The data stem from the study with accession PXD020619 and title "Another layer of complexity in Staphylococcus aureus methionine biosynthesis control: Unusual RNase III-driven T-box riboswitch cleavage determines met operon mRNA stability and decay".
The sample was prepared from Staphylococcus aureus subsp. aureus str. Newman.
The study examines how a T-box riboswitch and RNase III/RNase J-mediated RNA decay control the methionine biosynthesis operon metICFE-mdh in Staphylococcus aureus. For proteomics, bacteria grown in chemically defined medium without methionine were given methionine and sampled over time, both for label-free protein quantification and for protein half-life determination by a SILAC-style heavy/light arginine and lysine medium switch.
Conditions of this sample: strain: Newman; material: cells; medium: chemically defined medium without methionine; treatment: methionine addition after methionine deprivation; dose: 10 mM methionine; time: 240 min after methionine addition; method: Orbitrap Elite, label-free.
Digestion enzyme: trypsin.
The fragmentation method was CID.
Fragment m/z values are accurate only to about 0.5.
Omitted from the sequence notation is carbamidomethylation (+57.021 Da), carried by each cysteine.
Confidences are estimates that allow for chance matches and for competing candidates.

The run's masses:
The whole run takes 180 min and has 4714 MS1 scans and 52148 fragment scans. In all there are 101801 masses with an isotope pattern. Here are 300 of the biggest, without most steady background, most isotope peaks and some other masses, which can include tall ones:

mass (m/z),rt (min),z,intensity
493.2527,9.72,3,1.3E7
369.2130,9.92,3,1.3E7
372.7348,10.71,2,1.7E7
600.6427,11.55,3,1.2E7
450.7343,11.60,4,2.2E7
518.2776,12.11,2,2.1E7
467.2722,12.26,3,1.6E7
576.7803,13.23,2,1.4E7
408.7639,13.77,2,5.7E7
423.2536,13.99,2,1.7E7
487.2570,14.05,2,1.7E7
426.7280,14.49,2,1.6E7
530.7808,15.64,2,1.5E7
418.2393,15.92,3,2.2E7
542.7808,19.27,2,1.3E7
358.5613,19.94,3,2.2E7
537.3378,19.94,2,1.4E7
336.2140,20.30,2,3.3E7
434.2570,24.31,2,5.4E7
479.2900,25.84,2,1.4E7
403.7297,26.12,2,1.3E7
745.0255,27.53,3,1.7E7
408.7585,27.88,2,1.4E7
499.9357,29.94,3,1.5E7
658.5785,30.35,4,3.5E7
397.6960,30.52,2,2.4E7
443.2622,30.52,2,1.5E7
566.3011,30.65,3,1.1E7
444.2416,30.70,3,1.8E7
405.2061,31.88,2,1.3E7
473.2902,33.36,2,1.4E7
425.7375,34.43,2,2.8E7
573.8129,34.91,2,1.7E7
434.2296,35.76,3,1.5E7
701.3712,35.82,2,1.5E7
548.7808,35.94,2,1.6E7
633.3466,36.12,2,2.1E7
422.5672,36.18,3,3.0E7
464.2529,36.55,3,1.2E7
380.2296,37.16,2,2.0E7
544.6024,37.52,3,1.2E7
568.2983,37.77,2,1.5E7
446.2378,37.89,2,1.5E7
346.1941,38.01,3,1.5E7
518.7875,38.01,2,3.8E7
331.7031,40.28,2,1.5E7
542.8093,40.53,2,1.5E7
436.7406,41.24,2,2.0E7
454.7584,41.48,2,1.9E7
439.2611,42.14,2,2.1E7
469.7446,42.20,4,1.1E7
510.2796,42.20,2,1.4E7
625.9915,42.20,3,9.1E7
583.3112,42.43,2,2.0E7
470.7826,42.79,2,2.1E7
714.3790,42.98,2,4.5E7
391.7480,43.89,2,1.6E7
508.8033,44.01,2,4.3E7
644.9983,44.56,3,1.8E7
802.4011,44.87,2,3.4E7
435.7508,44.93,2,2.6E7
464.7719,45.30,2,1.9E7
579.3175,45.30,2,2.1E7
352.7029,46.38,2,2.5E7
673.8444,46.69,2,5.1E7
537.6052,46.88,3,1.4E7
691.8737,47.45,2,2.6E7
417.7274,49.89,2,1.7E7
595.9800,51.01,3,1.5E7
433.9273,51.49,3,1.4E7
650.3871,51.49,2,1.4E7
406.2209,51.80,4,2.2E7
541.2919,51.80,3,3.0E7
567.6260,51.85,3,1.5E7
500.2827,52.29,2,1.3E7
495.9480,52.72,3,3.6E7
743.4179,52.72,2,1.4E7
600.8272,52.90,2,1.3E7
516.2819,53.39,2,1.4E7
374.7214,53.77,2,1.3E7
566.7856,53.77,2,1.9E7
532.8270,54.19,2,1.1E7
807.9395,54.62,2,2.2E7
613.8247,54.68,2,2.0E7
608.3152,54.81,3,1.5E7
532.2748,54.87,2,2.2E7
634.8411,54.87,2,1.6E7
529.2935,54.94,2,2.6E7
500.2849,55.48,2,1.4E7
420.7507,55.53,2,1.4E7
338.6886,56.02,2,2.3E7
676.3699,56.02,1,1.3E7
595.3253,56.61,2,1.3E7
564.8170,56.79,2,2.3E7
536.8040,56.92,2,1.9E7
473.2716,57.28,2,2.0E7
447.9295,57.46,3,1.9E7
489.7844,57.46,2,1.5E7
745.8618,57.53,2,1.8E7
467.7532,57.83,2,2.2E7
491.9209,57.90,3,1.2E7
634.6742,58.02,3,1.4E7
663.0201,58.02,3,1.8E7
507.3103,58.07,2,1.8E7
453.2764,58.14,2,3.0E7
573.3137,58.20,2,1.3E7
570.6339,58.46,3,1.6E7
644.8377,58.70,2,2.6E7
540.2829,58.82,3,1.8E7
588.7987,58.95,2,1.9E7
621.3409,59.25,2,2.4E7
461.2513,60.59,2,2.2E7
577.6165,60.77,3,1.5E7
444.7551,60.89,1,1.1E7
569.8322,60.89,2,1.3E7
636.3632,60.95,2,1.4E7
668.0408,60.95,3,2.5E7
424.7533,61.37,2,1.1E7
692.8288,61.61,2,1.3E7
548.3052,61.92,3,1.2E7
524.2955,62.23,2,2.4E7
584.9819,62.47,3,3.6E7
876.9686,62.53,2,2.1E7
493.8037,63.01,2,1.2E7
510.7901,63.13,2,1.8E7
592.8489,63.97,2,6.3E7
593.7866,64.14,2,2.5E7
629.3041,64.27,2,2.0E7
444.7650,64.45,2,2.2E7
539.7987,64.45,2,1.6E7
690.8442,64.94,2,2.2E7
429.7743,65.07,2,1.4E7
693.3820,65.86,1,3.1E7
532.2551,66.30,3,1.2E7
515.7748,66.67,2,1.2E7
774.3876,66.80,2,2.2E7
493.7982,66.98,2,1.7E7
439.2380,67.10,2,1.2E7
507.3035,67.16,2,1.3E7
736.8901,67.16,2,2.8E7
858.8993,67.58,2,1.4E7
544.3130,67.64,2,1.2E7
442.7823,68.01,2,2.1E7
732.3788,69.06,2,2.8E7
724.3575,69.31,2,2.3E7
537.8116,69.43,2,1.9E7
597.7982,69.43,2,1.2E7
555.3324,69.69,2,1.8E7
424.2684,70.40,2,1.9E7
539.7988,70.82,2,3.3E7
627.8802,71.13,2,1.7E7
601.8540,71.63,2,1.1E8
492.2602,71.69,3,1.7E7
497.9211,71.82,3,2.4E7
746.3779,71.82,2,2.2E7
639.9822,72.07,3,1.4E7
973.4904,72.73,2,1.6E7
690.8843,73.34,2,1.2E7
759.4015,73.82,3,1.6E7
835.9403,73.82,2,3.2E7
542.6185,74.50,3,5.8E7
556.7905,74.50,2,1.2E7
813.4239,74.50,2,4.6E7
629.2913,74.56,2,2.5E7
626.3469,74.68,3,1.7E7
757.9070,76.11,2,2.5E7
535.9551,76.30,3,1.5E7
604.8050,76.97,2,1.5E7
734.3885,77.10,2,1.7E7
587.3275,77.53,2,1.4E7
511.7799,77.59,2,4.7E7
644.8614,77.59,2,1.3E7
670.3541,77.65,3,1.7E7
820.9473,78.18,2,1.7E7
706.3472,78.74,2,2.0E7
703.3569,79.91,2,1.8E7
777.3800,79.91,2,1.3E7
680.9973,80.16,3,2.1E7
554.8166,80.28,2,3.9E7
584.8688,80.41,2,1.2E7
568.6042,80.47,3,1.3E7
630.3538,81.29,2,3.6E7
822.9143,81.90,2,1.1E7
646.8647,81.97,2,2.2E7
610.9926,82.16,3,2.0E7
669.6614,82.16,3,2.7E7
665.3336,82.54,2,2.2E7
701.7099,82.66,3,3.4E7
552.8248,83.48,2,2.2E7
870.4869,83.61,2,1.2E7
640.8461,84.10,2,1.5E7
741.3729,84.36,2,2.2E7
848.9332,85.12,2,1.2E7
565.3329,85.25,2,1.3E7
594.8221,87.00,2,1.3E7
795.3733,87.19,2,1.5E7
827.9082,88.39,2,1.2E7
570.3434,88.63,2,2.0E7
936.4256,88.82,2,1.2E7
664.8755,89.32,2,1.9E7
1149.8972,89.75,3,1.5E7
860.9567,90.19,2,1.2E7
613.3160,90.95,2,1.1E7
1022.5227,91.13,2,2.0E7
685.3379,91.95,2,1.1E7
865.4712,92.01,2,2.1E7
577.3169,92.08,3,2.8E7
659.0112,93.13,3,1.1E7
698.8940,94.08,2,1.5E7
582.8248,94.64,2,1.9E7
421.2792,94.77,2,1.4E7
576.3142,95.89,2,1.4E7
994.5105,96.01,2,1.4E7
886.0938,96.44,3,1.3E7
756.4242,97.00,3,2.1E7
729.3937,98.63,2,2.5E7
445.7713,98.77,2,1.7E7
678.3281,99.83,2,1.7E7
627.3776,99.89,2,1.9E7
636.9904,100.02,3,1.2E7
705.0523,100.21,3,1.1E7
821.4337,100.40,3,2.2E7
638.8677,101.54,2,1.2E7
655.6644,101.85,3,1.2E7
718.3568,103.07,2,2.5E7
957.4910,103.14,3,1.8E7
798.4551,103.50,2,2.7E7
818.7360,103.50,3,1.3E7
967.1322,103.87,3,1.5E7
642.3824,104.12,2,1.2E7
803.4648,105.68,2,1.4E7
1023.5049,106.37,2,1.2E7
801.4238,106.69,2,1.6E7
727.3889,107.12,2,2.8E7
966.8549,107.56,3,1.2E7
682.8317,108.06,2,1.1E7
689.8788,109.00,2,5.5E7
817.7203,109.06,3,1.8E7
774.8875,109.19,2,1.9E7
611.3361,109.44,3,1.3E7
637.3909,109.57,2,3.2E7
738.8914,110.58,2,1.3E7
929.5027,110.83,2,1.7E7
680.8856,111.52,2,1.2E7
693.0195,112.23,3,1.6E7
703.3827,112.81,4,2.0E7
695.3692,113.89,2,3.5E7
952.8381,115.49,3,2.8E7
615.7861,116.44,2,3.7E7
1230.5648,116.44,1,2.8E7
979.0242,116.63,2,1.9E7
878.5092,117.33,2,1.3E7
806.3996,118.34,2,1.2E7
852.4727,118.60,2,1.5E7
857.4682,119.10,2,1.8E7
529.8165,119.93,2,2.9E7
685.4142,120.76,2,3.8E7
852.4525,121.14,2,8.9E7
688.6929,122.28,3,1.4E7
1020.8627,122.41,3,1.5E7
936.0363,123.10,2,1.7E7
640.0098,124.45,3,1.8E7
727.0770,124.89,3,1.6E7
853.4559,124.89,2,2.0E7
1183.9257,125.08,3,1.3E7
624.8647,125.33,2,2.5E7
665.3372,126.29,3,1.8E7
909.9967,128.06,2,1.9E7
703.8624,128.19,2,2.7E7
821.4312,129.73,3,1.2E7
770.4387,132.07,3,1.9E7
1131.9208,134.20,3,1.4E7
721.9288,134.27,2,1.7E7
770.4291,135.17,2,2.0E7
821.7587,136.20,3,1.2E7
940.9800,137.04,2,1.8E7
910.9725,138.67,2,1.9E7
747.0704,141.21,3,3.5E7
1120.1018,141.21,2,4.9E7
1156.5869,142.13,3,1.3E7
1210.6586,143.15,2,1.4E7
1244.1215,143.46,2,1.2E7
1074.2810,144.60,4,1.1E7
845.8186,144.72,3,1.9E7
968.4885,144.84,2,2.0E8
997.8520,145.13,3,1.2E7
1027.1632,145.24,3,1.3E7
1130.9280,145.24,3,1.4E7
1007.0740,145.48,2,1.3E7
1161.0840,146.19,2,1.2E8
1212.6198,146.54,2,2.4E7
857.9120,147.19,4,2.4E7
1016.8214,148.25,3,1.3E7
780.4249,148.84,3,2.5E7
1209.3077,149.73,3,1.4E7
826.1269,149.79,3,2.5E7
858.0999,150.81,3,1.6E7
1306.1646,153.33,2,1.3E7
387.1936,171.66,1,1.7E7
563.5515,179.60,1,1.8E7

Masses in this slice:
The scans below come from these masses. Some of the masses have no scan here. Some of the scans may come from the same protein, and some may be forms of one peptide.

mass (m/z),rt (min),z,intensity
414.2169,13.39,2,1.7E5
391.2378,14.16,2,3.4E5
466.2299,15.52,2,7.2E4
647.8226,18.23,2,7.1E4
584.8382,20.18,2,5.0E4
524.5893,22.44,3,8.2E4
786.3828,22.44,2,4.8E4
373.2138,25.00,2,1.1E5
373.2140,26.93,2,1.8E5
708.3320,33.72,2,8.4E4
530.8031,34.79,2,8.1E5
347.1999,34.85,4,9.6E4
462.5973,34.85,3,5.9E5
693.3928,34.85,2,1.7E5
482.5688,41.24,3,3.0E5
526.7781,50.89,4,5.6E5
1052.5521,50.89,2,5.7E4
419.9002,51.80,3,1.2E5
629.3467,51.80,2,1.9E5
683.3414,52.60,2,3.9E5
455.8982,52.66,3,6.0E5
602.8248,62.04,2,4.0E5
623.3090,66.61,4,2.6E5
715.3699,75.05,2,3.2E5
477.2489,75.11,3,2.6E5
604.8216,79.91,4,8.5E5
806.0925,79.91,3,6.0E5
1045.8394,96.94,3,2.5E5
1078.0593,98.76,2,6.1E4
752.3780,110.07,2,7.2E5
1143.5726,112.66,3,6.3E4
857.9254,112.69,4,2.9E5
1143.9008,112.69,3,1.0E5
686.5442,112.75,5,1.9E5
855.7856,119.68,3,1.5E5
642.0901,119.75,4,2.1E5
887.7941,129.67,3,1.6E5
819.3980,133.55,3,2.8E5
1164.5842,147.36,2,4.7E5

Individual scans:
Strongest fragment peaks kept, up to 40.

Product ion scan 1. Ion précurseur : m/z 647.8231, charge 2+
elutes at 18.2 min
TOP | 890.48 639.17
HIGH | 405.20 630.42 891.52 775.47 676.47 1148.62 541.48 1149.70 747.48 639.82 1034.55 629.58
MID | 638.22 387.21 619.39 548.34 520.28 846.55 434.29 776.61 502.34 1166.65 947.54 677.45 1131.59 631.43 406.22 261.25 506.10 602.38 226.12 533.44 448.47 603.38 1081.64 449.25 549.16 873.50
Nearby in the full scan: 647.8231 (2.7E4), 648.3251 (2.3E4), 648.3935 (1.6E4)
Top candidate: RYEVQVDGSNK [99%]
Labelled peaks:
y2 261.25
y4-H2O 387.21
y4 405.20
y4 M+1 406.22
b3 449.25
y5-H2O 502.34
y5 520.28
b4 548.34
b4 M+1 549.16
y6-NH3 602.38
y6 619.39
precursor-H2O 2+ 639.17
b5 676.47
b5 M+1 677.45
y7 747.48
b6 775.47
b6 M+1 776.61
y8 846.55
b7-NH3 873.50
b7 890.48
b7 M+1 891.52
b8 947.54
b9 1034.55
b10-NH3 1131.59
b10 1148.62
b10 M+1 1149.70

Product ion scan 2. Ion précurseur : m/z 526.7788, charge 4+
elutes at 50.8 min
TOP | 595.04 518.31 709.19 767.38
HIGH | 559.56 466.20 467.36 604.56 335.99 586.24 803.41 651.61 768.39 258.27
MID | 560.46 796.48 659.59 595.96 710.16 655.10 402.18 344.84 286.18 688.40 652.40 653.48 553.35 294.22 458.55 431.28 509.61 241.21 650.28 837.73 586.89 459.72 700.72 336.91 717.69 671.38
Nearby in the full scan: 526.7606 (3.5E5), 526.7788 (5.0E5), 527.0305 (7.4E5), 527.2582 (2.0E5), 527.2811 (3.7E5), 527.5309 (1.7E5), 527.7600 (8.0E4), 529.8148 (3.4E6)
Top candidate: RPVLNESHLAAIDQEHFK [50%]; RPVLNESHIAAIDQEHFK [50%]
Mass alone cannot separate the I and L versions.
Labelled peaks (best match):
y2 294.22
y5 2+ 344.84
y6 2+ 402.18
y3 431.28
b4 or y12 3+ 466.20
b10 2+ 559.56
b11 2+ 595.04
b16 3+ 604.56
y17 3+ 650.28
b12 2+ 651.61
y11 2+ 655.10
y5-NH3 671.38
y5 688.40
b13 2+ 709.19
b7 796.48
y6 803.41
b15 2+ 837.73

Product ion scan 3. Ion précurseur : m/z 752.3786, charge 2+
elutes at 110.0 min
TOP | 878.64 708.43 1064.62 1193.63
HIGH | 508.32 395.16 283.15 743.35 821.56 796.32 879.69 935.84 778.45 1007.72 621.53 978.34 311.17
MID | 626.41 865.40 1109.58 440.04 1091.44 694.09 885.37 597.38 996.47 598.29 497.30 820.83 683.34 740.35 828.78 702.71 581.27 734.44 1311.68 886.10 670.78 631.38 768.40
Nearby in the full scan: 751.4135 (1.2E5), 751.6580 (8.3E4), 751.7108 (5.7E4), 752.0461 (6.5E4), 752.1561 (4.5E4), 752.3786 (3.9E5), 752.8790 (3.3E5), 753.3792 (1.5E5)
Top candidate: YFEGEGLSILGYR [99%]
Labelled peaks:
a2 283.15
b2 311.17
y3 395.16
b3 or y8 2+ 440.04
b4 497.30
y4 508.32
y11 2+ 597.38
y5 621.53
b5 626.41
y12 2+ 670.78
b6 683.34
y6 708.43
precursor-H2O 2+ 743.35
a7 768.40
b7-H2O 778.45
b7 796.32
y7 821.56
b8-H2O 865.40
y8 878.64
y8 M+1 879.69
b9-H2O 978.34
b9 996.47
y9 1007.72
y10 1064.62
b10-H2O 1091.44
b10 1109.58
y11 1193.63
b12-H2O 1311.68

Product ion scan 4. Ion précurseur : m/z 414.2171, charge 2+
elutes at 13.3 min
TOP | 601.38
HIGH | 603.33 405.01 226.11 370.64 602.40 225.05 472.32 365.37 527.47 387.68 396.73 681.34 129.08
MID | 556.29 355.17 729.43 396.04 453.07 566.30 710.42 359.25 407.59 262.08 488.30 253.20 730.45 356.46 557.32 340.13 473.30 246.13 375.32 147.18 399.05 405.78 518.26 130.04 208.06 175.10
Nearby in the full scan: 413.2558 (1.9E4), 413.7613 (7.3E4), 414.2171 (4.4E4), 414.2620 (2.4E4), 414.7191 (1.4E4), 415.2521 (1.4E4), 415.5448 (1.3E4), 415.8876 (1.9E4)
Top candidate: SHDIIDK [99%]
Labelled peaks:
y1-H2O 129.08
y1 147.18
b2-NH3 208.06
b2 225.05
y2 262.08
b3 340.13
y6 2+ 370.64
y3 375.32
precursor-H2O 2+ 405.01
b4 453.07
y4 488.30
b5 566.30
y5 603.33
b6 681.34

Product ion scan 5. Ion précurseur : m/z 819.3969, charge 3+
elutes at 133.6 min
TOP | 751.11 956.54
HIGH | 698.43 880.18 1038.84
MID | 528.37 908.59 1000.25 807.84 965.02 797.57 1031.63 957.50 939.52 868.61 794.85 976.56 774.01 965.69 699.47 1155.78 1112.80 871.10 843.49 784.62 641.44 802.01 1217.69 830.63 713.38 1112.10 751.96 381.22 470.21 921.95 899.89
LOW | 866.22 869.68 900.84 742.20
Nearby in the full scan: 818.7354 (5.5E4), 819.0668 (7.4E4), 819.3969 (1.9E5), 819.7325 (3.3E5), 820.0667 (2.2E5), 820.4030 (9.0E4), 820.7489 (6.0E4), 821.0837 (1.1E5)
Top candidate: QHVTDFDIPGEGEYAVGLFFSK [99%]
Labelled peaks:
y3 381.22
y4 528.37
y5 641.44
y6 698.43
y6 M+1 699.47
b13 2+ 713.38
y14 2+ 751.11
b14 2+ 794.85
y7 797.57
y15 2+ 807.84
b15 2+ 830.63
b7 843.49
y8 868.61
y8 M+1 869.68
b16-H2O 2+ 871.10
b16 2+ 880.18
b17 2+ 908.59
b8-NH3 939.52
b8 956.54
b8 M+1 957.50
b18 2+ 965.02
y9 1031.63
b19 2+ 1038.84
b20 2+ 1112.10
y11 1217.69

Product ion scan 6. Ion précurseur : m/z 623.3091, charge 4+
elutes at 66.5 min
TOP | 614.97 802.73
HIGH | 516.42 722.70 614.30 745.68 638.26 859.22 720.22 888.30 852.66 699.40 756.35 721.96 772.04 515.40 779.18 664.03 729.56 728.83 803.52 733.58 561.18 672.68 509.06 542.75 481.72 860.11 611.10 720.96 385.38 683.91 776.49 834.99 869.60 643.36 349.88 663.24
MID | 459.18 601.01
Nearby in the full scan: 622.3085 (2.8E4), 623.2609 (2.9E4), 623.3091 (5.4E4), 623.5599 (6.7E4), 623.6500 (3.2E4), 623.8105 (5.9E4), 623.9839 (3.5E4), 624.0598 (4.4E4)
Top candidate: QQGQHHAFNPESIFLLQHACK [99%]
Labelled peaks:
y12 3+ 481.72
y8 2+ 509.06
y4 515.40
b5-H2O 561.18
b11 2+ or y16 3+ 638.26
y5 643.36
y17 3+ 683.91
y12 2+ 721.96
b13-H2O 2+ or b19 3+ 728.83
y19 3+ 745.68
y6 756.35
y13 2+ 779.18
y14 2+ 852.66
y7 869.60
y15 2+ 888.30

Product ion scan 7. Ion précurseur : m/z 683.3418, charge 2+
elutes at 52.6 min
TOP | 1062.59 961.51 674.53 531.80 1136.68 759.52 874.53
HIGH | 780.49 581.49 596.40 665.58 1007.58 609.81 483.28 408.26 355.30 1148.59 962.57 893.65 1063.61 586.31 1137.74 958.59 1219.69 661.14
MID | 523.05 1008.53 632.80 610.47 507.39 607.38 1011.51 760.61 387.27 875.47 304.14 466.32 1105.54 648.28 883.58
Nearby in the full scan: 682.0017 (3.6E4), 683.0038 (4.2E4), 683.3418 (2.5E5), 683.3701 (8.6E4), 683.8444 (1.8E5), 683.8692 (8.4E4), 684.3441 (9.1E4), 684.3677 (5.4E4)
Top candidate: FGVTSDYLQHAK [99%]
Labelled peaks:
b3 304.14
y3 355.30
b4-H2O 387.27
y4-NH3 466.32
y4 483.28
y9-H2O 2+ 523.05
y9 2+ 531.80
y10 2+ 581.49
y5 596.40
b6 607.38
y11 2+ 609.81
precursor-H2O 2+ 674.53
y6 759.52
y6 M+1 760.61
y7 874.53
y7 M+1 875.47
b8 883.58
y8 961.51
y8 M+1 962.57
b9 1011.51
y9 1062.59
y9 M+1 1063.61
b10 1148.59
b11 1219.69

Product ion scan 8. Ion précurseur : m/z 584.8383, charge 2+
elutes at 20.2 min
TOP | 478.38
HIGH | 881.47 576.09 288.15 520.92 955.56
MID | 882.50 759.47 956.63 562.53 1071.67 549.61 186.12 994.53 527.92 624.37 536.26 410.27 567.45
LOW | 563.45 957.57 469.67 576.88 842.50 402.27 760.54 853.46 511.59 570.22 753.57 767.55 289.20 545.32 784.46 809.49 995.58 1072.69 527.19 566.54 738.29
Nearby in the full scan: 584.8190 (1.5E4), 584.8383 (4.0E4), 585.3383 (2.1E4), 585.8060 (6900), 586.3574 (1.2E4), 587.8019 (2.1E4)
Top candidate: NVPVNKDAIAK [98%]
Labelled peaks:
a2 186.12
y4 402.27
b4 410.27
y9 2+ 478.38
y10 2+ 527.92
precursor-H2O 2+ 576.09
a6 624.37
y7 759.47
y7 M+1 760.54
b7 767.55
y9 955.56
y9 M+1 956.63

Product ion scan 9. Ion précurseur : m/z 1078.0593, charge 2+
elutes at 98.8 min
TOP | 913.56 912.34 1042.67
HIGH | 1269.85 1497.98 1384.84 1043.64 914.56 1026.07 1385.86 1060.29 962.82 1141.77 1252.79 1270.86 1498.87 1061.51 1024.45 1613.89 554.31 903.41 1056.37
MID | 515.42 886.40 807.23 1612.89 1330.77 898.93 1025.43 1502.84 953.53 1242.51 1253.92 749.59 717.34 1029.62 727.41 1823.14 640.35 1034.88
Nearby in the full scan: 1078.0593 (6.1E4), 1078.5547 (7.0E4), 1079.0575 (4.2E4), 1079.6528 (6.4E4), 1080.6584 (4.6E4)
Top candidate: ACTPIDIDQVEPVSDIVKR [99%]
Labelled peaks:
y4 515.42
b6-H2O 640.35
y13 2+ 749.59
y14 2+ 807.23
b8 886.40
y16 2+ 912.34
y8 913.56
y8 M+1 914.56
y17 2+ 962.82
y9 1042.67
y9 M+1 1043.64
y10 1141.77
b11 1242.51
y11-NH3 1252.79
y11-NH3 M+1 1253.92
y11 1269.85
y11 M+1 1270.86
y12 1384.84
y12 M+1 1385.86
y13 1497.98
y13 M+1 1498.87
y14 1612.89
y16 1823.14

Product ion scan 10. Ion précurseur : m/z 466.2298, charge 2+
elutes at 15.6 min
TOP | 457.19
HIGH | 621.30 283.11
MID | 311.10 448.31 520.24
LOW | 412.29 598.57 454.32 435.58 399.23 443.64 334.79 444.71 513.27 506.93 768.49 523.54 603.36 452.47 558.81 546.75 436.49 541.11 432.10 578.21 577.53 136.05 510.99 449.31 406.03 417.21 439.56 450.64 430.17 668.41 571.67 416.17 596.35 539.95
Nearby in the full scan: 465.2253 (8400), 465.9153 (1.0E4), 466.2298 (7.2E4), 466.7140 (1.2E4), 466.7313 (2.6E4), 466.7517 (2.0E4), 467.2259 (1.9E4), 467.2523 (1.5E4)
Top candidate: YFTGTQSK [90%]
Labelled peaks:
a2 283.11
b2 311.10
b3 412.29
precursor-H2O 2+ 457.19
y5 520.24
y6 621.30

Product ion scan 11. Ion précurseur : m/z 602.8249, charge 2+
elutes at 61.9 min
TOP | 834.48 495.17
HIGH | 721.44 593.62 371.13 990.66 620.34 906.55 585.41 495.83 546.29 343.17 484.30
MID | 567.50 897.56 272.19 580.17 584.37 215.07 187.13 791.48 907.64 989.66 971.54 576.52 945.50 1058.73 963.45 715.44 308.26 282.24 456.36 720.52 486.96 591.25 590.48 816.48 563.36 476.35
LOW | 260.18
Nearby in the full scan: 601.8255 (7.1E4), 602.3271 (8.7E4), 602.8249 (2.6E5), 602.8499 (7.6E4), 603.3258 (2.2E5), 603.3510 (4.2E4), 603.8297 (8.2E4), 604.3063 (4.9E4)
Top candidate: DVGVITGSEISK [99%]
Labelled peaks:
a2 187.13
b2 215.07
b3 272.19
a4 343.17
b4 371.13
a5 456.36
y4 476.35
b5 484.30
y10 2+ 495.83
y5-NH3 546.29
y5 563.36
b6 585.41
precursor-H2O 2+ 593.62
y6 620.34
y7 721.44
y8-H2O 816.48
y8 834.48
b10 971.54
y10 990.66
b11 1058.73

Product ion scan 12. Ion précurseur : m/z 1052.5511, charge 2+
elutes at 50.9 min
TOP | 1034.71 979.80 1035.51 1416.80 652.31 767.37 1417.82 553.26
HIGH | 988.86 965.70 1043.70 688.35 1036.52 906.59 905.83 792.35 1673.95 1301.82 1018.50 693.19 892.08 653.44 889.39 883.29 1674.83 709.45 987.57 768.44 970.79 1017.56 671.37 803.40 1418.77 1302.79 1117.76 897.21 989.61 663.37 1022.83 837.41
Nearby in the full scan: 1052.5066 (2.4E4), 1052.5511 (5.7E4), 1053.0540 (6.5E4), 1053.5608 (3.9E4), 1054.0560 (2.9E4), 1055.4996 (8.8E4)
Top candidate: RPVLNESHLAAIDQEHFK [45%]; RPVLNESHIAAIDQEHFK [45%]
Mass alone cannot separate the I and L versions.
Labelled peaks (best match):
y5-NH3 671.37
y5 688.35
b6 709.45
y6 803.40
b15 2+ 837.41
b17 2+ 979.80
y8 987.57
precursor-H2O 2+ 1043.70
b10 1117.76
b12 1301.82
b12 M+1 1302.79
b13 1416.80
b13 M+1 1417.82
b15 1673.95
b15 M+1 1674.83

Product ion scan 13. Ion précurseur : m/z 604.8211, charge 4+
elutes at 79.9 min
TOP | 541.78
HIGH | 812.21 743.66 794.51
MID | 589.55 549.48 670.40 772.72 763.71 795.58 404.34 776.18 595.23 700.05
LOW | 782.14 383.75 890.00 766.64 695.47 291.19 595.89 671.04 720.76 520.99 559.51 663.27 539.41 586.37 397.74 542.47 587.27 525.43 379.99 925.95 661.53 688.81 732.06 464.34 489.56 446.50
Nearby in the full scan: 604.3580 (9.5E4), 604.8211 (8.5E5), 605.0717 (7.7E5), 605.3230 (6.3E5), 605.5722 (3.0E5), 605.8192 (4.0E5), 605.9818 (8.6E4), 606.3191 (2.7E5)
Top candidate: TSIQHAGVPWEIGLAETHQTLK [99%]
Labelled peaks:
b8 2+ 397.74
y14 3+ 541.78
y10 2+ 549.48
y12 2+ 670.40
b7 695.47
y20 3+ 743.66
y13 2+ 763.71
y21 3+ or b15-NH3 2+ 772.72
b8 794.51
b8 M+1 795.58
y14 2+ 812.21
y16 2+ 890.00

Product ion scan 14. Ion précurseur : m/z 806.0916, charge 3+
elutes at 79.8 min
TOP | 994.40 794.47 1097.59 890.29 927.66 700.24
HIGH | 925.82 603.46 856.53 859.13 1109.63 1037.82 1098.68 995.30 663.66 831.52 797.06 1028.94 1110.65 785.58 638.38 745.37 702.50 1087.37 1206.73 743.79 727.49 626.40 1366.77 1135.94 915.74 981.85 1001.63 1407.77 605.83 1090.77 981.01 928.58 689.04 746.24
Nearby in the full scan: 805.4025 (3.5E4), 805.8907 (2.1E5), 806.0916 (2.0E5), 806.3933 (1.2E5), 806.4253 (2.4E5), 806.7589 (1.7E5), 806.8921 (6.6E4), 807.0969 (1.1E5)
The same neutral mass as scan 13, in a different charge state and at about the same time. Shared peaks include that scan's b8, y16 2+ and y20 3+.
Top candidate: TSIQHAGVPWEIGLAETHQTLK [99%]
Labelled peaks:
y11 2+ 605.83
y5 626.40
b6 638.38
b13 2+ 689.04
y6 727.49
y20 3+ 743.79
b14 2+ 745.37
b8 794.47
y7 856.53
y16 2+ 890.29
y17 2+ 925.82
y8 927.66
y8 M+1 928.58
y18 2+ 994.40
b19 2+ 1028.94
y10 1097.59
y10 M+1 1098.68
b21 2+ 1135.94
b11 1206.73

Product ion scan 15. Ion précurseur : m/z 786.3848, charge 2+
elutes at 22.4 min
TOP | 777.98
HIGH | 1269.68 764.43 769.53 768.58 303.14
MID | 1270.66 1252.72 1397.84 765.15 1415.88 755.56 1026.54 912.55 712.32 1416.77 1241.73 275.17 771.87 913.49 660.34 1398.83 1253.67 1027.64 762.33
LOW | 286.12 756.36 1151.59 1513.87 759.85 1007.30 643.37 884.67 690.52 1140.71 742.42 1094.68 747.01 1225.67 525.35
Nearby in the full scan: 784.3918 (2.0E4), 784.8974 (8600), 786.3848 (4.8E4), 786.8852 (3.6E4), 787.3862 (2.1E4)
Top candidate: RYTGSFTVNNEQR [99%]
Labelled peaks:
b2-NH3 or y2 303.14
y5-NH3 643.37
y5 660.34
b6 712.32
y6-NH3 742.42
b8 912.55
b8 M+1 913.49
b9 1026.54
b9 M+1 1027.64
y9 1094.68
b10 1140.71
y10 1151.59
a11 1241.73
y11 1252.72
y11 M+1 1253.67
b11 1269.68
b11 M+1 1270.66
b12 1397.84
b12 M+1 1398.83
y12 1415.88
y12 M+1 1416.77

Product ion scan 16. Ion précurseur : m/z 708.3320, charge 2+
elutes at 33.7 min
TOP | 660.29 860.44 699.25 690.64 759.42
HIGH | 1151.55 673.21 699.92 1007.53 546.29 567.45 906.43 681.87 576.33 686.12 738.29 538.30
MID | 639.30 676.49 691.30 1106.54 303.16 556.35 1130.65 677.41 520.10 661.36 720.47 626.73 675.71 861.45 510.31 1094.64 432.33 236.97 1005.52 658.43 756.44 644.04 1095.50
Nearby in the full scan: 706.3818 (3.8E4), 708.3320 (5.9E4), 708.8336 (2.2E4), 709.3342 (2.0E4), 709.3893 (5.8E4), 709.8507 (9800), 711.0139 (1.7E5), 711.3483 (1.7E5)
Compared with scan 15, the neutral mass is about 156.11 Da lighter. The peaks in common include that scan's y5, y9 and y10. Moved by the same mass: scan 15's b6 to 556.35 (b5 here), b8 to 756.44 (b7 here).
Top candidate: YTGSFTVNNEQR [99%]
Labelled peaks:
y2 303.16
y3 432.33
b5-H2O 538.30
y4 546.29
b5 556.35
y10-H2O 2+ 567.45
y10 2+ 576.33
y11 2+ 626.73
b6-H2O 639.30
y5 660.29
y5 M+1 661.36
precursor-H2O 2+ 699.25
b7-H2O 738.29
b7 756.44
y6 759.42
y7 860.44
y7 M+1 861.45
y8 1007.53
y9 1094.64
y10 1151.55

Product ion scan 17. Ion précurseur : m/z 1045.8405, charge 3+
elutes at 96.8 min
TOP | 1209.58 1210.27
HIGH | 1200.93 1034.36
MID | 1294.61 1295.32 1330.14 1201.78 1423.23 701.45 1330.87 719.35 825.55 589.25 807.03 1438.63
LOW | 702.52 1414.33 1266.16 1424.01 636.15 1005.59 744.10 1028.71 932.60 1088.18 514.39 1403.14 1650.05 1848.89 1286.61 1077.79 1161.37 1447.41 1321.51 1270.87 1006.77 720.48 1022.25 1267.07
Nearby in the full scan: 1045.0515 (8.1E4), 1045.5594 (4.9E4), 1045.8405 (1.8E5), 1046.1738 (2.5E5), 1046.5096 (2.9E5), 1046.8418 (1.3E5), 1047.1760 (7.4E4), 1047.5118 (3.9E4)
Top candidate: QYGEAGLPENTINVYTN[Deamidated]GHAGQSLAAYAPK [70%]
Labelled peaks:
b6-NH3 589.25
b7-H2O 701.45
b7-H2O M+1 702.52
b7 719.35
b7 M+1 720.48
y10 1005.59
y10 M+1 1006.77
y23-NH3 2+ 1200.93
y23 2+ 1209.58
b17-NH3 1848.89

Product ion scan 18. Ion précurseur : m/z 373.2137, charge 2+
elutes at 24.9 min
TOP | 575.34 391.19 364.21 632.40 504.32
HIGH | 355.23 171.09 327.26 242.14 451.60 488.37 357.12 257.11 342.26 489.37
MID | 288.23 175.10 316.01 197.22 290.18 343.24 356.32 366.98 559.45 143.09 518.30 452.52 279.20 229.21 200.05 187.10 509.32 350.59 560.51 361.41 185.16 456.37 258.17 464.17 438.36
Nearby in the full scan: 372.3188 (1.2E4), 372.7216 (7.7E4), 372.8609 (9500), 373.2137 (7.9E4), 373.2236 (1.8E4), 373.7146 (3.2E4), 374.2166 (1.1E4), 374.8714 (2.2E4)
Top candidate: LGALTDR [99%]
Labelled peaks:
a2 143.09
b2 171.09
y1 175.10
b3 242.14
y5 2+ 288.23
y2 290.18
b4 355.23
b4 M+1 356.32
precursor-H2O 2+ 364.21
y3 391.19
b5-H2O 438.36
b5 456.37
y4 504.32
y5 575.34
y6 632.40

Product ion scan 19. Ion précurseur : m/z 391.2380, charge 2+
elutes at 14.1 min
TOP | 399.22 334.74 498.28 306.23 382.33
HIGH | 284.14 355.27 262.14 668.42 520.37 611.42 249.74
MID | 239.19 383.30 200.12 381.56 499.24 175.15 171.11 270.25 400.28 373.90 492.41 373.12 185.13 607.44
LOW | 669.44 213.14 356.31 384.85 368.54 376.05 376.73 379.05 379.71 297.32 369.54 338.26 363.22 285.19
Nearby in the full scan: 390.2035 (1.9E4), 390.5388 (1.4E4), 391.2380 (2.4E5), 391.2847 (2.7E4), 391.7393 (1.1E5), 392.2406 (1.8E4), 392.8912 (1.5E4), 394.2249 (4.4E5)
Top candidate: LGLVHSR [98%]
Labelled peaks:
b2 171.11
y1 175.15
y4 2+ 249.74
y2 262.14
b3 284.14
y5 2+ 306.23
y6 2+ 334.74
a4 355.27
precursor-H2O 2+ 382.33
y3 399.22
y3 M+1 400.28
y4 498.28
y4 M+1 499.24
b5 520.37
b6 607.44
y5 611.42
y6 668.42
y6 M+1 669.44

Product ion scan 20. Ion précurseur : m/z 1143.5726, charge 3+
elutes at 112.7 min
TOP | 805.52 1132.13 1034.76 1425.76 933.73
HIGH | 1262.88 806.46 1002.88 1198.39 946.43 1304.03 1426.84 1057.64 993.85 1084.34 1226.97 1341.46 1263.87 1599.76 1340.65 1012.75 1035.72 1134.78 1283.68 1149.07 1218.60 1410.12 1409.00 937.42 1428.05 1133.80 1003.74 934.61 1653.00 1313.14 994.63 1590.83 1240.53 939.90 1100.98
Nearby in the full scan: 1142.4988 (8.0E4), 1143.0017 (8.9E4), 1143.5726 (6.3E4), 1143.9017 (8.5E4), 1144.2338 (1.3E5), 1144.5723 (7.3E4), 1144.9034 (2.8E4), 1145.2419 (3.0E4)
Top candidate: EIQQNHNLEHGFDLTNLYEVTKPYIAEGR [90%]
Labelled peaks:
y7 805.52
y7 M+1 806.46
y8 933.73
y8 M+1 934.61
y24 3+ 939.90
b16 2+ 946.43
b17-H2O 2+ 993.85
b17 2+ 1002.88
y9 1034.76
y9 M+1 1035.72
b18 2+ 1084.34
y28 3+ 1100.98
y10 1133.80
b20 2+ 1198.39
y21 2+ 1226.97
y11 1262.88
y11 M+1 1263.87
b22-H2O 2+ 1304.03
b22 2+ 1313.14
y23 2+ 1340.65
y24 2+ 1409.00
y12 1425.76
y12 M+1 1426.84
b27 2+ 1599.76
y14 1653.00

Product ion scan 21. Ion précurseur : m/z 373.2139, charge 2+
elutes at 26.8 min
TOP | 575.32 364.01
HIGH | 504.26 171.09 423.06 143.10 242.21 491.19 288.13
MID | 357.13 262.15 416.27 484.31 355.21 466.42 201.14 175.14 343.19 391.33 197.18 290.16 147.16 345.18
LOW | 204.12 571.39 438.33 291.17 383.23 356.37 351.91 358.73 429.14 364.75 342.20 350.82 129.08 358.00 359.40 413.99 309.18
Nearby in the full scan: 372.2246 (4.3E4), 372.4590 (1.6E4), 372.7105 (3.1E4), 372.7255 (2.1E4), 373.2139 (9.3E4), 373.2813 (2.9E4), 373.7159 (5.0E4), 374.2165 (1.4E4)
The same precursor as scan 18, but 2 min later. Shared peaks include scan 18's b3, b4, y1, y2, y3, y4, y5 and y5 2+.
Top candidate: LGALTDR [55%]; GLAEISR [40%]
More than one sequence is compatible with the scan.
Labelled peaks (best match):
a2 143.10
b2 171.09
y1 175.14
b3 242.21
y5 2+ 288.13
y2 290.16
b4 355.21
precursor-H2O 2+ 364.01
y3 391.33
b5-H2O 438.33
y4 504.26
b6 571.39
y5 575.32

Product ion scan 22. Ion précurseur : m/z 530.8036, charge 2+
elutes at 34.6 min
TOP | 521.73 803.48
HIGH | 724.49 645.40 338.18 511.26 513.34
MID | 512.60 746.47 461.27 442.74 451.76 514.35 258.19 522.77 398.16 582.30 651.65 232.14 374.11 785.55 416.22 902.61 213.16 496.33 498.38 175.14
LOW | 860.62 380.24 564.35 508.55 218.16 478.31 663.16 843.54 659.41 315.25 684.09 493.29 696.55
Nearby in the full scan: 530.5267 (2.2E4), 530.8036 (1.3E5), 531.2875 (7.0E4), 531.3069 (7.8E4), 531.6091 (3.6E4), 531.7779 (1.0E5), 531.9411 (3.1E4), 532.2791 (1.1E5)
Top candidate: TGVGTIASGVAK [99%]
Labelled peaks:
y2 218.16
b3 258.19
b4 315.25
b5-H2O 398.16
b5 416.22
y10-H2O 2+ 442.74
y10 2+ 451.76
y5 461.27
b6-H2O 511.26
precursor-H2O 2+ 521.73
b7-H2O 582.30
y7 645.40
a8 659.41
y8 746.47
y9-H2O 785.55
y9 803.48
b10 843.54
y10 902.61

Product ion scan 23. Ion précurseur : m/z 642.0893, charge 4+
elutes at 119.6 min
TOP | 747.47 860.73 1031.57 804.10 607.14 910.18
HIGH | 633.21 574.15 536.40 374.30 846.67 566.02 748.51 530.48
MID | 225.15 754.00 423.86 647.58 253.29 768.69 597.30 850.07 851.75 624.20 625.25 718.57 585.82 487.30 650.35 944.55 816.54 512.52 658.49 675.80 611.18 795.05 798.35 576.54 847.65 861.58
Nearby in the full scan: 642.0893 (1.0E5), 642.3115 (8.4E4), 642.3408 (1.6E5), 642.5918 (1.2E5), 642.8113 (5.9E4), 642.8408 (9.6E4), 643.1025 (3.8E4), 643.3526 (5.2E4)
Top candidate: EVHHVACLLAYGANAIVPYLAQR [99%]
Labelled peaks:
y3 374.30
y7 2+ 423.86
y4 487.30
b9 2+ 530.48
b15 3+ 536.40
b10 2+ 566.02
b16 3+ 574.15
b17 3+ 607.14
b11 2+ 647.58
y5 650.35
b12 2+ 675.80
y13 2+ 718.57
y6 747.47
y6 M+1 748.51
y14 2+ 754.00
b14 2+ 768.69
b15-H2O 2+ 795.05
b15 2+ 804.10
y7 846.67
y7 M+1 847.65
b16 2+ 860.73
b17 2+ 910.18

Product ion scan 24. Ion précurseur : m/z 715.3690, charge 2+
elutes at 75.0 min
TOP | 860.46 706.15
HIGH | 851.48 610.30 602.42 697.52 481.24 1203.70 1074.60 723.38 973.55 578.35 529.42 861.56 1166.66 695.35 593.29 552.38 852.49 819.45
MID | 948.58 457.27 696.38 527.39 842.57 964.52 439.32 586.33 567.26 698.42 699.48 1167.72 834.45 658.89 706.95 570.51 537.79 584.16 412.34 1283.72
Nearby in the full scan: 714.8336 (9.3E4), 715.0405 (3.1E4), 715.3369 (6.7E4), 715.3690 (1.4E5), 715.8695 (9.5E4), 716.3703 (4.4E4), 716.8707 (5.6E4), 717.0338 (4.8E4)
Top candidate: LIETLFGEDQHK [99%]
Labelled peaks:
y3 412.34
b4-H2O 439.32
b4 457.27
y4 527.39
y9 2+ 537.79
b5-H2O 552.38
b5 570.51
y10 2+ 602.42
y11 2+ 658.89
y6-H2O 695.35
precursor-H2O 2+ 706.15
y7 860.46
y7 M+1 861.56
y8 973.55
y9 1074.60
y10 1203.70
b11 1283.72

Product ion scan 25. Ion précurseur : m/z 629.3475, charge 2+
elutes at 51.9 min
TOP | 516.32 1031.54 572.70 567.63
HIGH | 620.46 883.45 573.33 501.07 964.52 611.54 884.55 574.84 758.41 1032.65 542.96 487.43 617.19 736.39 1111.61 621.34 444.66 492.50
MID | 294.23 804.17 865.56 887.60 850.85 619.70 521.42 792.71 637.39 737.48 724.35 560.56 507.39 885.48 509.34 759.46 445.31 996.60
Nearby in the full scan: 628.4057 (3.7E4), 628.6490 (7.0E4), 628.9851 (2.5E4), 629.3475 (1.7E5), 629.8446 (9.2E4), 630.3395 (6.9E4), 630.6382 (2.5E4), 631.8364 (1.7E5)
Top candidate: ILGSEHEVVFK [99%]
Labelled peaks:
y2 294.23
y9 2+ 516.32
y10 2+ 572.70
precursor-H2O 2+ 620.46
y5 621.34
b6 637.39
y6 758.41
y6 M+1 759.46
b8 865.56
y7 887.60
b9 964.52
y9 1031.54
y9 M+1 1032.65
b10 1111.61

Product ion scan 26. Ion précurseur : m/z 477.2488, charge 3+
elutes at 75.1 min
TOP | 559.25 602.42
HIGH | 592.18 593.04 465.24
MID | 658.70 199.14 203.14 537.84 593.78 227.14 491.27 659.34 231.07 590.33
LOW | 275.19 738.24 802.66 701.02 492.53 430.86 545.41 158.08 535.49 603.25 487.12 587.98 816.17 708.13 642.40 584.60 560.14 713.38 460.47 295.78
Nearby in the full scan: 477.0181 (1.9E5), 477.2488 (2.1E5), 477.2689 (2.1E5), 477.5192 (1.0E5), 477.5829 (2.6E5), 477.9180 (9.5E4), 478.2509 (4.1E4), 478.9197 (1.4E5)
The same neutral mass as scan 24, in a different charge state and at about the same time. The peaks in common include scan 24's y9 2+, y10 2+ and y11 2+.
Top candidate: LIETLFGEDQHK [99%]
Labelled peaks:
a2 199.14
b2 227.14
y7 2+ 430.86
y9 2+ 537.84
y10 2+ 602.42
y11 2+ 658.70

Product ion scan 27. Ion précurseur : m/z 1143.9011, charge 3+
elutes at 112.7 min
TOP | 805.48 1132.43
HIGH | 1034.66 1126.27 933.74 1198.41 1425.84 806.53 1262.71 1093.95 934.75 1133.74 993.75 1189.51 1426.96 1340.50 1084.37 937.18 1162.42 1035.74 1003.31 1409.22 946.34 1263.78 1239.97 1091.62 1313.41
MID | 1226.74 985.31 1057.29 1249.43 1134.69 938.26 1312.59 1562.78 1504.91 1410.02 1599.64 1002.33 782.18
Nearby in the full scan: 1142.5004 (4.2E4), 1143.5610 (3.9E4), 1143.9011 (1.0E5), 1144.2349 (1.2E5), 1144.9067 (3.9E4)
Top candidate: EIQQNHNLEHGFDLTNLYEVTKPYIAEGR isolated at M+1 [45%]; EIQQNHNLEHGFDLTN[Deamidated]LYEVTKPYIAEGR [25%]; EIQQNHN[Deamidated]LEHGFDLTNLYEVTKPYIAEGR [5%]
Labelled peaks (best match):
b13 2+ 782.18
y7 805.48
y7 M+1 806.53
y8 933.74
y8 M+1 934.75
b16-H2O 2+ 937.18
b16 2+ 946.34
b17-H2O 2+ 993.75
y9 1034.66
y9 M+1 1035.74
b18 2+ 1084.37
y19 2+ 1093.95
y10 1133.74
y10 M+1 1134.69
y20 2+ 1162.42
b20 2+ 1198.41
y21 2+ or b10-NH3 1226.74
y11 1262.71
y11 M+1 1263.78
b22 2+ 1312.59
y23 2+ 1340.50
y12 1425.84
y12 M+1 1426.96
b13 1562.78
b27 2+ 1599.64

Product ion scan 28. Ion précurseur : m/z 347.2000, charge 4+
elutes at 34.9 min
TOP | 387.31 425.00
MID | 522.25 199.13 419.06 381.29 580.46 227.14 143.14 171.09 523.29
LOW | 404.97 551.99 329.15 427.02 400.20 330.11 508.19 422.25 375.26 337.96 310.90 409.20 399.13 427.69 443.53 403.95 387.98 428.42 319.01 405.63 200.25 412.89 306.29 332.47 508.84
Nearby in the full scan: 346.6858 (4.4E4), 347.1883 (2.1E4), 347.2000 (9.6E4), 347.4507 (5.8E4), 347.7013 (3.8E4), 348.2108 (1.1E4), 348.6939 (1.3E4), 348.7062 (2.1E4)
Top candidate: ILGSEHEVVFKK [99%]
Labelled peaks:
a2 199.13
b2 227.14
y10 3+ 387.31
y11-H2O 3+ 419.06
y11 3+ 425.00
y8 2+ 508.19
y9 2+ 551.99
y10 2+ 580.46

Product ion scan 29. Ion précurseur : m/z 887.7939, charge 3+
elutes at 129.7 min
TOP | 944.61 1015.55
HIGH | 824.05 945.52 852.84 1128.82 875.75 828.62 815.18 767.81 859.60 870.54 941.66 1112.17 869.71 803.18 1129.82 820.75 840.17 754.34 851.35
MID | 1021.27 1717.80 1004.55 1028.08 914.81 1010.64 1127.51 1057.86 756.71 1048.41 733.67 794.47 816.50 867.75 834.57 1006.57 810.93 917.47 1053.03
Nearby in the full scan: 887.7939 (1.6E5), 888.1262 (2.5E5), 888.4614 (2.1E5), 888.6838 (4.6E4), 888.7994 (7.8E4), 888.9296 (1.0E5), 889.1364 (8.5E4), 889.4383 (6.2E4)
Top candidate: IVTSELSYLGGEGNLLAPDETVLDR [60%]
Labelled peaks:
b15 2+ 767.81
b16-H2O 2+ 815.18
b16 2+ 824.05
y16 2+ 828.62
b17 2+ 859.60
y8 944.61
y8 M+1 945.52
b9 1006.57
y9 1015.55
b20-H2O 2+ 1021.27
y20-H2O 2+ 1057.86
y10 1128.82
y10 M+1 1129.82
b17 1717.80

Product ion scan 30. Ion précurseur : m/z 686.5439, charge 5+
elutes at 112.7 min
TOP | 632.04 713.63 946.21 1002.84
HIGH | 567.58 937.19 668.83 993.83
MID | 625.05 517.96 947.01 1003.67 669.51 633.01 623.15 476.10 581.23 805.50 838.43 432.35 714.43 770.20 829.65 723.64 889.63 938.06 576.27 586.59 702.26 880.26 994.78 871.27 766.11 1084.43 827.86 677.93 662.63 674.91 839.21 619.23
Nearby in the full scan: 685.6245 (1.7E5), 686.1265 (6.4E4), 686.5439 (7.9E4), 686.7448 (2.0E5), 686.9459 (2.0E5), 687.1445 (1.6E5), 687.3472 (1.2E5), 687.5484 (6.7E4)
Same neutral mass as scan 20, in a different charge state and at about the same time. Shared peaks include scan 20's b16 2+, b17 2+ and y7.
Top candidate: EIQQNHNLEHGFDLTNLYEVTKPYIAEGR [90%]
Labelled peaks:
y4 432.35
y9 2+ 517.96
y10 2+ 567.58
y16 3+ 623.15
y11 2+ 632.04
b17 3+ 668.83
y12 2+ 713.63
y13 2+ 770.20
y7 805.50
b14 2+ 838.43
b16-H2O 2+ 937.19
b16 2+ 946.21
b17 2+ 1002.84

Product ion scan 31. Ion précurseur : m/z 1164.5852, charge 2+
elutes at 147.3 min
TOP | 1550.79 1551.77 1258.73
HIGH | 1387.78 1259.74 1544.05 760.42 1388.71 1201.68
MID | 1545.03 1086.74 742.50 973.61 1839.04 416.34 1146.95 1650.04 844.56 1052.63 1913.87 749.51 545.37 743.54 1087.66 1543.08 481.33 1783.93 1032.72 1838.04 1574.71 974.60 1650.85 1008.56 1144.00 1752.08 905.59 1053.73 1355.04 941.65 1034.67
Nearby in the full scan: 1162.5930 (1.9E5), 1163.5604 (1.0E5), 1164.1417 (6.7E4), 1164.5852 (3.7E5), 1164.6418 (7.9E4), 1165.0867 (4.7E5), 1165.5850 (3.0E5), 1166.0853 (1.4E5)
Top candidate: LTYLSTVYEGDLEDALEALGR [99%]
Labelled peaks:
y4 416.34
y5 545.37
b7-H2O 760.42
y8 844.56
b8 941.65
y9 973.61
y9 M+1 974.60
b9-H2O 1052.63
b9-H2O M+1 1053.73
y10 1086.74
y10 M+1 1087.66
y11 1201.68
y12 1258.73
y12 M+1 1259.74
y13 1387.78
y13 M+1 1388.71
y14 1550.79
y14 M+1 1551.77
y15 1650.04
y15 M+1 1650.85
b16 1783.93
y17 1838.04

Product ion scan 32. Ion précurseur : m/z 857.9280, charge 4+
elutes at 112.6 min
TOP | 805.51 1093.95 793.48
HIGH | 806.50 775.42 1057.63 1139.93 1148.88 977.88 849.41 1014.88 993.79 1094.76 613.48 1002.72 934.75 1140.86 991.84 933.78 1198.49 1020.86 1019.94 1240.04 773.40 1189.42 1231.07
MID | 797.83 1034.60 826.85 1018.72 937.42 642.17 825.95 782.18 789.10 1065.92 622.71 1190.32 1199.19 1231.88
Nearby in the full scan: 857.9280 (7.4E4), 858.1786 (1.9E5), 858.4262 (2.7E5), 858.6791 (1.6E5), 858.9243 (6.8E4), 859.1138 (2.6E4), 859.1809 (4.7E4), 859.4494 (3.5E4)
Same neutral mass as scan 20, at another charge and at about the same time. The peaks in common include scan 20's b17 2+, b20 2+, y7, y8 and y9.
Top candidate: EIQQNHNLEHGFDLTNLYEVTKPYIAEGR [90%]
Labelled peaks:
b5 613.48
b10 2+ 622.71
y20 3+ 775.42
b13 2+ 782.18
y7 805.51
y7 M+1 806.50
y8 933.78
y25 3+ or b8 977.88
y17 2+ 991.84
b17-H2O 2+ 993.79
b17 2+ 1002.72
y9 1034.60
y19 2+ 1093.95
b19-H2O 2+ 1139.93
b19 2+ 1148.88
b20-H2O 2+ 1189.42
b20 2+ 1198.49

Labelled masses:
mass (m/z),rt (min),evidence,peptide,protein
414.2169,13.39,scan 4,SHDIIDK,gltB
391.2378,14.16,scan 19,LGLVHSR,gltB
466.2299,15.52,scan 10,YFTGTQSK,gltB
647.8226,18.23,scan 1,RYEVQVDGSNK,gltB
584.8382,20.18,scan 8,NVPVNKDAIAK,gltB
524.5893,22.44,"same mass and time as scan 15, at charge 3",RYTGSFTVNNEQR,gltB
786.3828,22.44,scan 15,RYTGSFTVNNEQR,gltB
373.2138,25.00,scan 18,LGALTDR,gltB
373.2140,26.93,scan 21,LGALTDR (uncertain),"gltB, if the peptide is right"
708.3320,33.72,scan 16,YTGSFTVNNEQR,gltB
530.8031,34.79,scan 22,TGVGTIASGVAK,gltB
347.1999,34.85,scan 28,ILGSEHEVVFKK,gltB
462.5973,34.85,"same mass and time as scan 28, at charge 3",ILGSEHEVVFKK,gltB
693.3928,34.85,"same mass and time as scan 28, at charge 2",ILGSEHEVVFKK,gltB
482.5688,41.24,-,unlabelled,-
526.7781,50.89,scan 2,RPVLNESHLAAIDQEHFK (I or L uncertain),gltB
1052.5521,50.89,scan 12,RPVLNESHLAAIDQEHFK (I or L uncertain),gltB
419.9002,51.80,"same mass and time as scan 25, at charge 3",ILGSEHEVVFK,gltB
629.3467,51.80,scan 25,ILGSEHEVVFK,gltB
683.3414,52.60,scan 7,FGVTSDYLQHAK,gltB
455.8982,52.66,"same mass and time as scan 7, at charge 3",FGVTSDYLQHAK,gltB
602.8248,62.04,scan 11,DVGVITGSEISK,gltB
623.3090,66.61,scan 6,QQGQHHAFNPESIFLLQHACK,gltB
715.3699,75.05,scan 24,LIETLFGEDQHK,gltB
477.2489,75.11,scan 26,LIETLFGEDQHK,gltB
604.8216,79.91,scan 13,TSIQHAGVPWEIGLAETHQTLK,gltB
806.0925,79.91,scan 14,TSIQHAGVPWEIGLAETHQTLK,gltB
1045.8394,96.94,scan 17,QYGEAGLPENTINVYTN[Deamidated]GHAGQSLAAYAPK (uncertain),"gltB, if the peptide is right"
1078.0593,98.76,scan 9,ACTPIDIDQVEPVSDIVKR,gltB
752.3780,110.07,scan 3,YFEGEGLSILGYR,gltB
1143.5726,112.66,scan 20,EIQQNHNLEHGFDLTNLYEVTKPYIAEGR,gltB
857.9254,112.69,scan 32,EIQQNHNLEHGFDLTNLYEVTKPYIAEGR,gltB
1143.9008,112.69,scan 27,EIQQNHNLEHGFDLTNLYEVTKPYIAEGR isolated at M+1 (only a guess),"gltB, if the peptide is right"
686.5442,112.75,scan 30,EIQQNHNLEHGFDLTNLYEVTKPYIAEGR,gltB
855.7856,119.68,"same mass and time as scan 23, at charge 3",EVHHVACLLAYGANAIVPYLAQR,gltB
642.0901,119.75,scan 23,EVHHVACLLAYGANAIVPYLAQR,gltB
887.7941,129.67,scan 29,IVTSELSYLGGEGNLLAPDETVLDR (uncertain),"gltB, if the peptide is right"
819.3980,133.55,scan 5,QHVTDFDIPGEGEYAVGLFFSK,gltB
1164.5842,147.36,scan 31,LTYLSTVYEGDLEDALEALGR,gltB

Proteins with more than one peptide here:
- Scans 1, 2, 3, 4, 5, 6, 7, 8, 9, 10, 11, 12, 13, 14, 15, 16, 18, 19, 20, 22, 23, 24, 25, 26, 28, 30, 31 and 32: 23 peptides of Glutamate synthase, large subunit (gltB, A0A0H3KEH4). These scans cover residues 33-39, 76-97, 100-135, 216-222, 263-274, 352-358, 555-593, 654-676, 740-747, 781-801, 831-849, 890-900, 912-923, 1001-1012, 1033-1054 and 1196-1249 of its 1499 residues. Scans 17, 21, 27 and 29 may belong here too.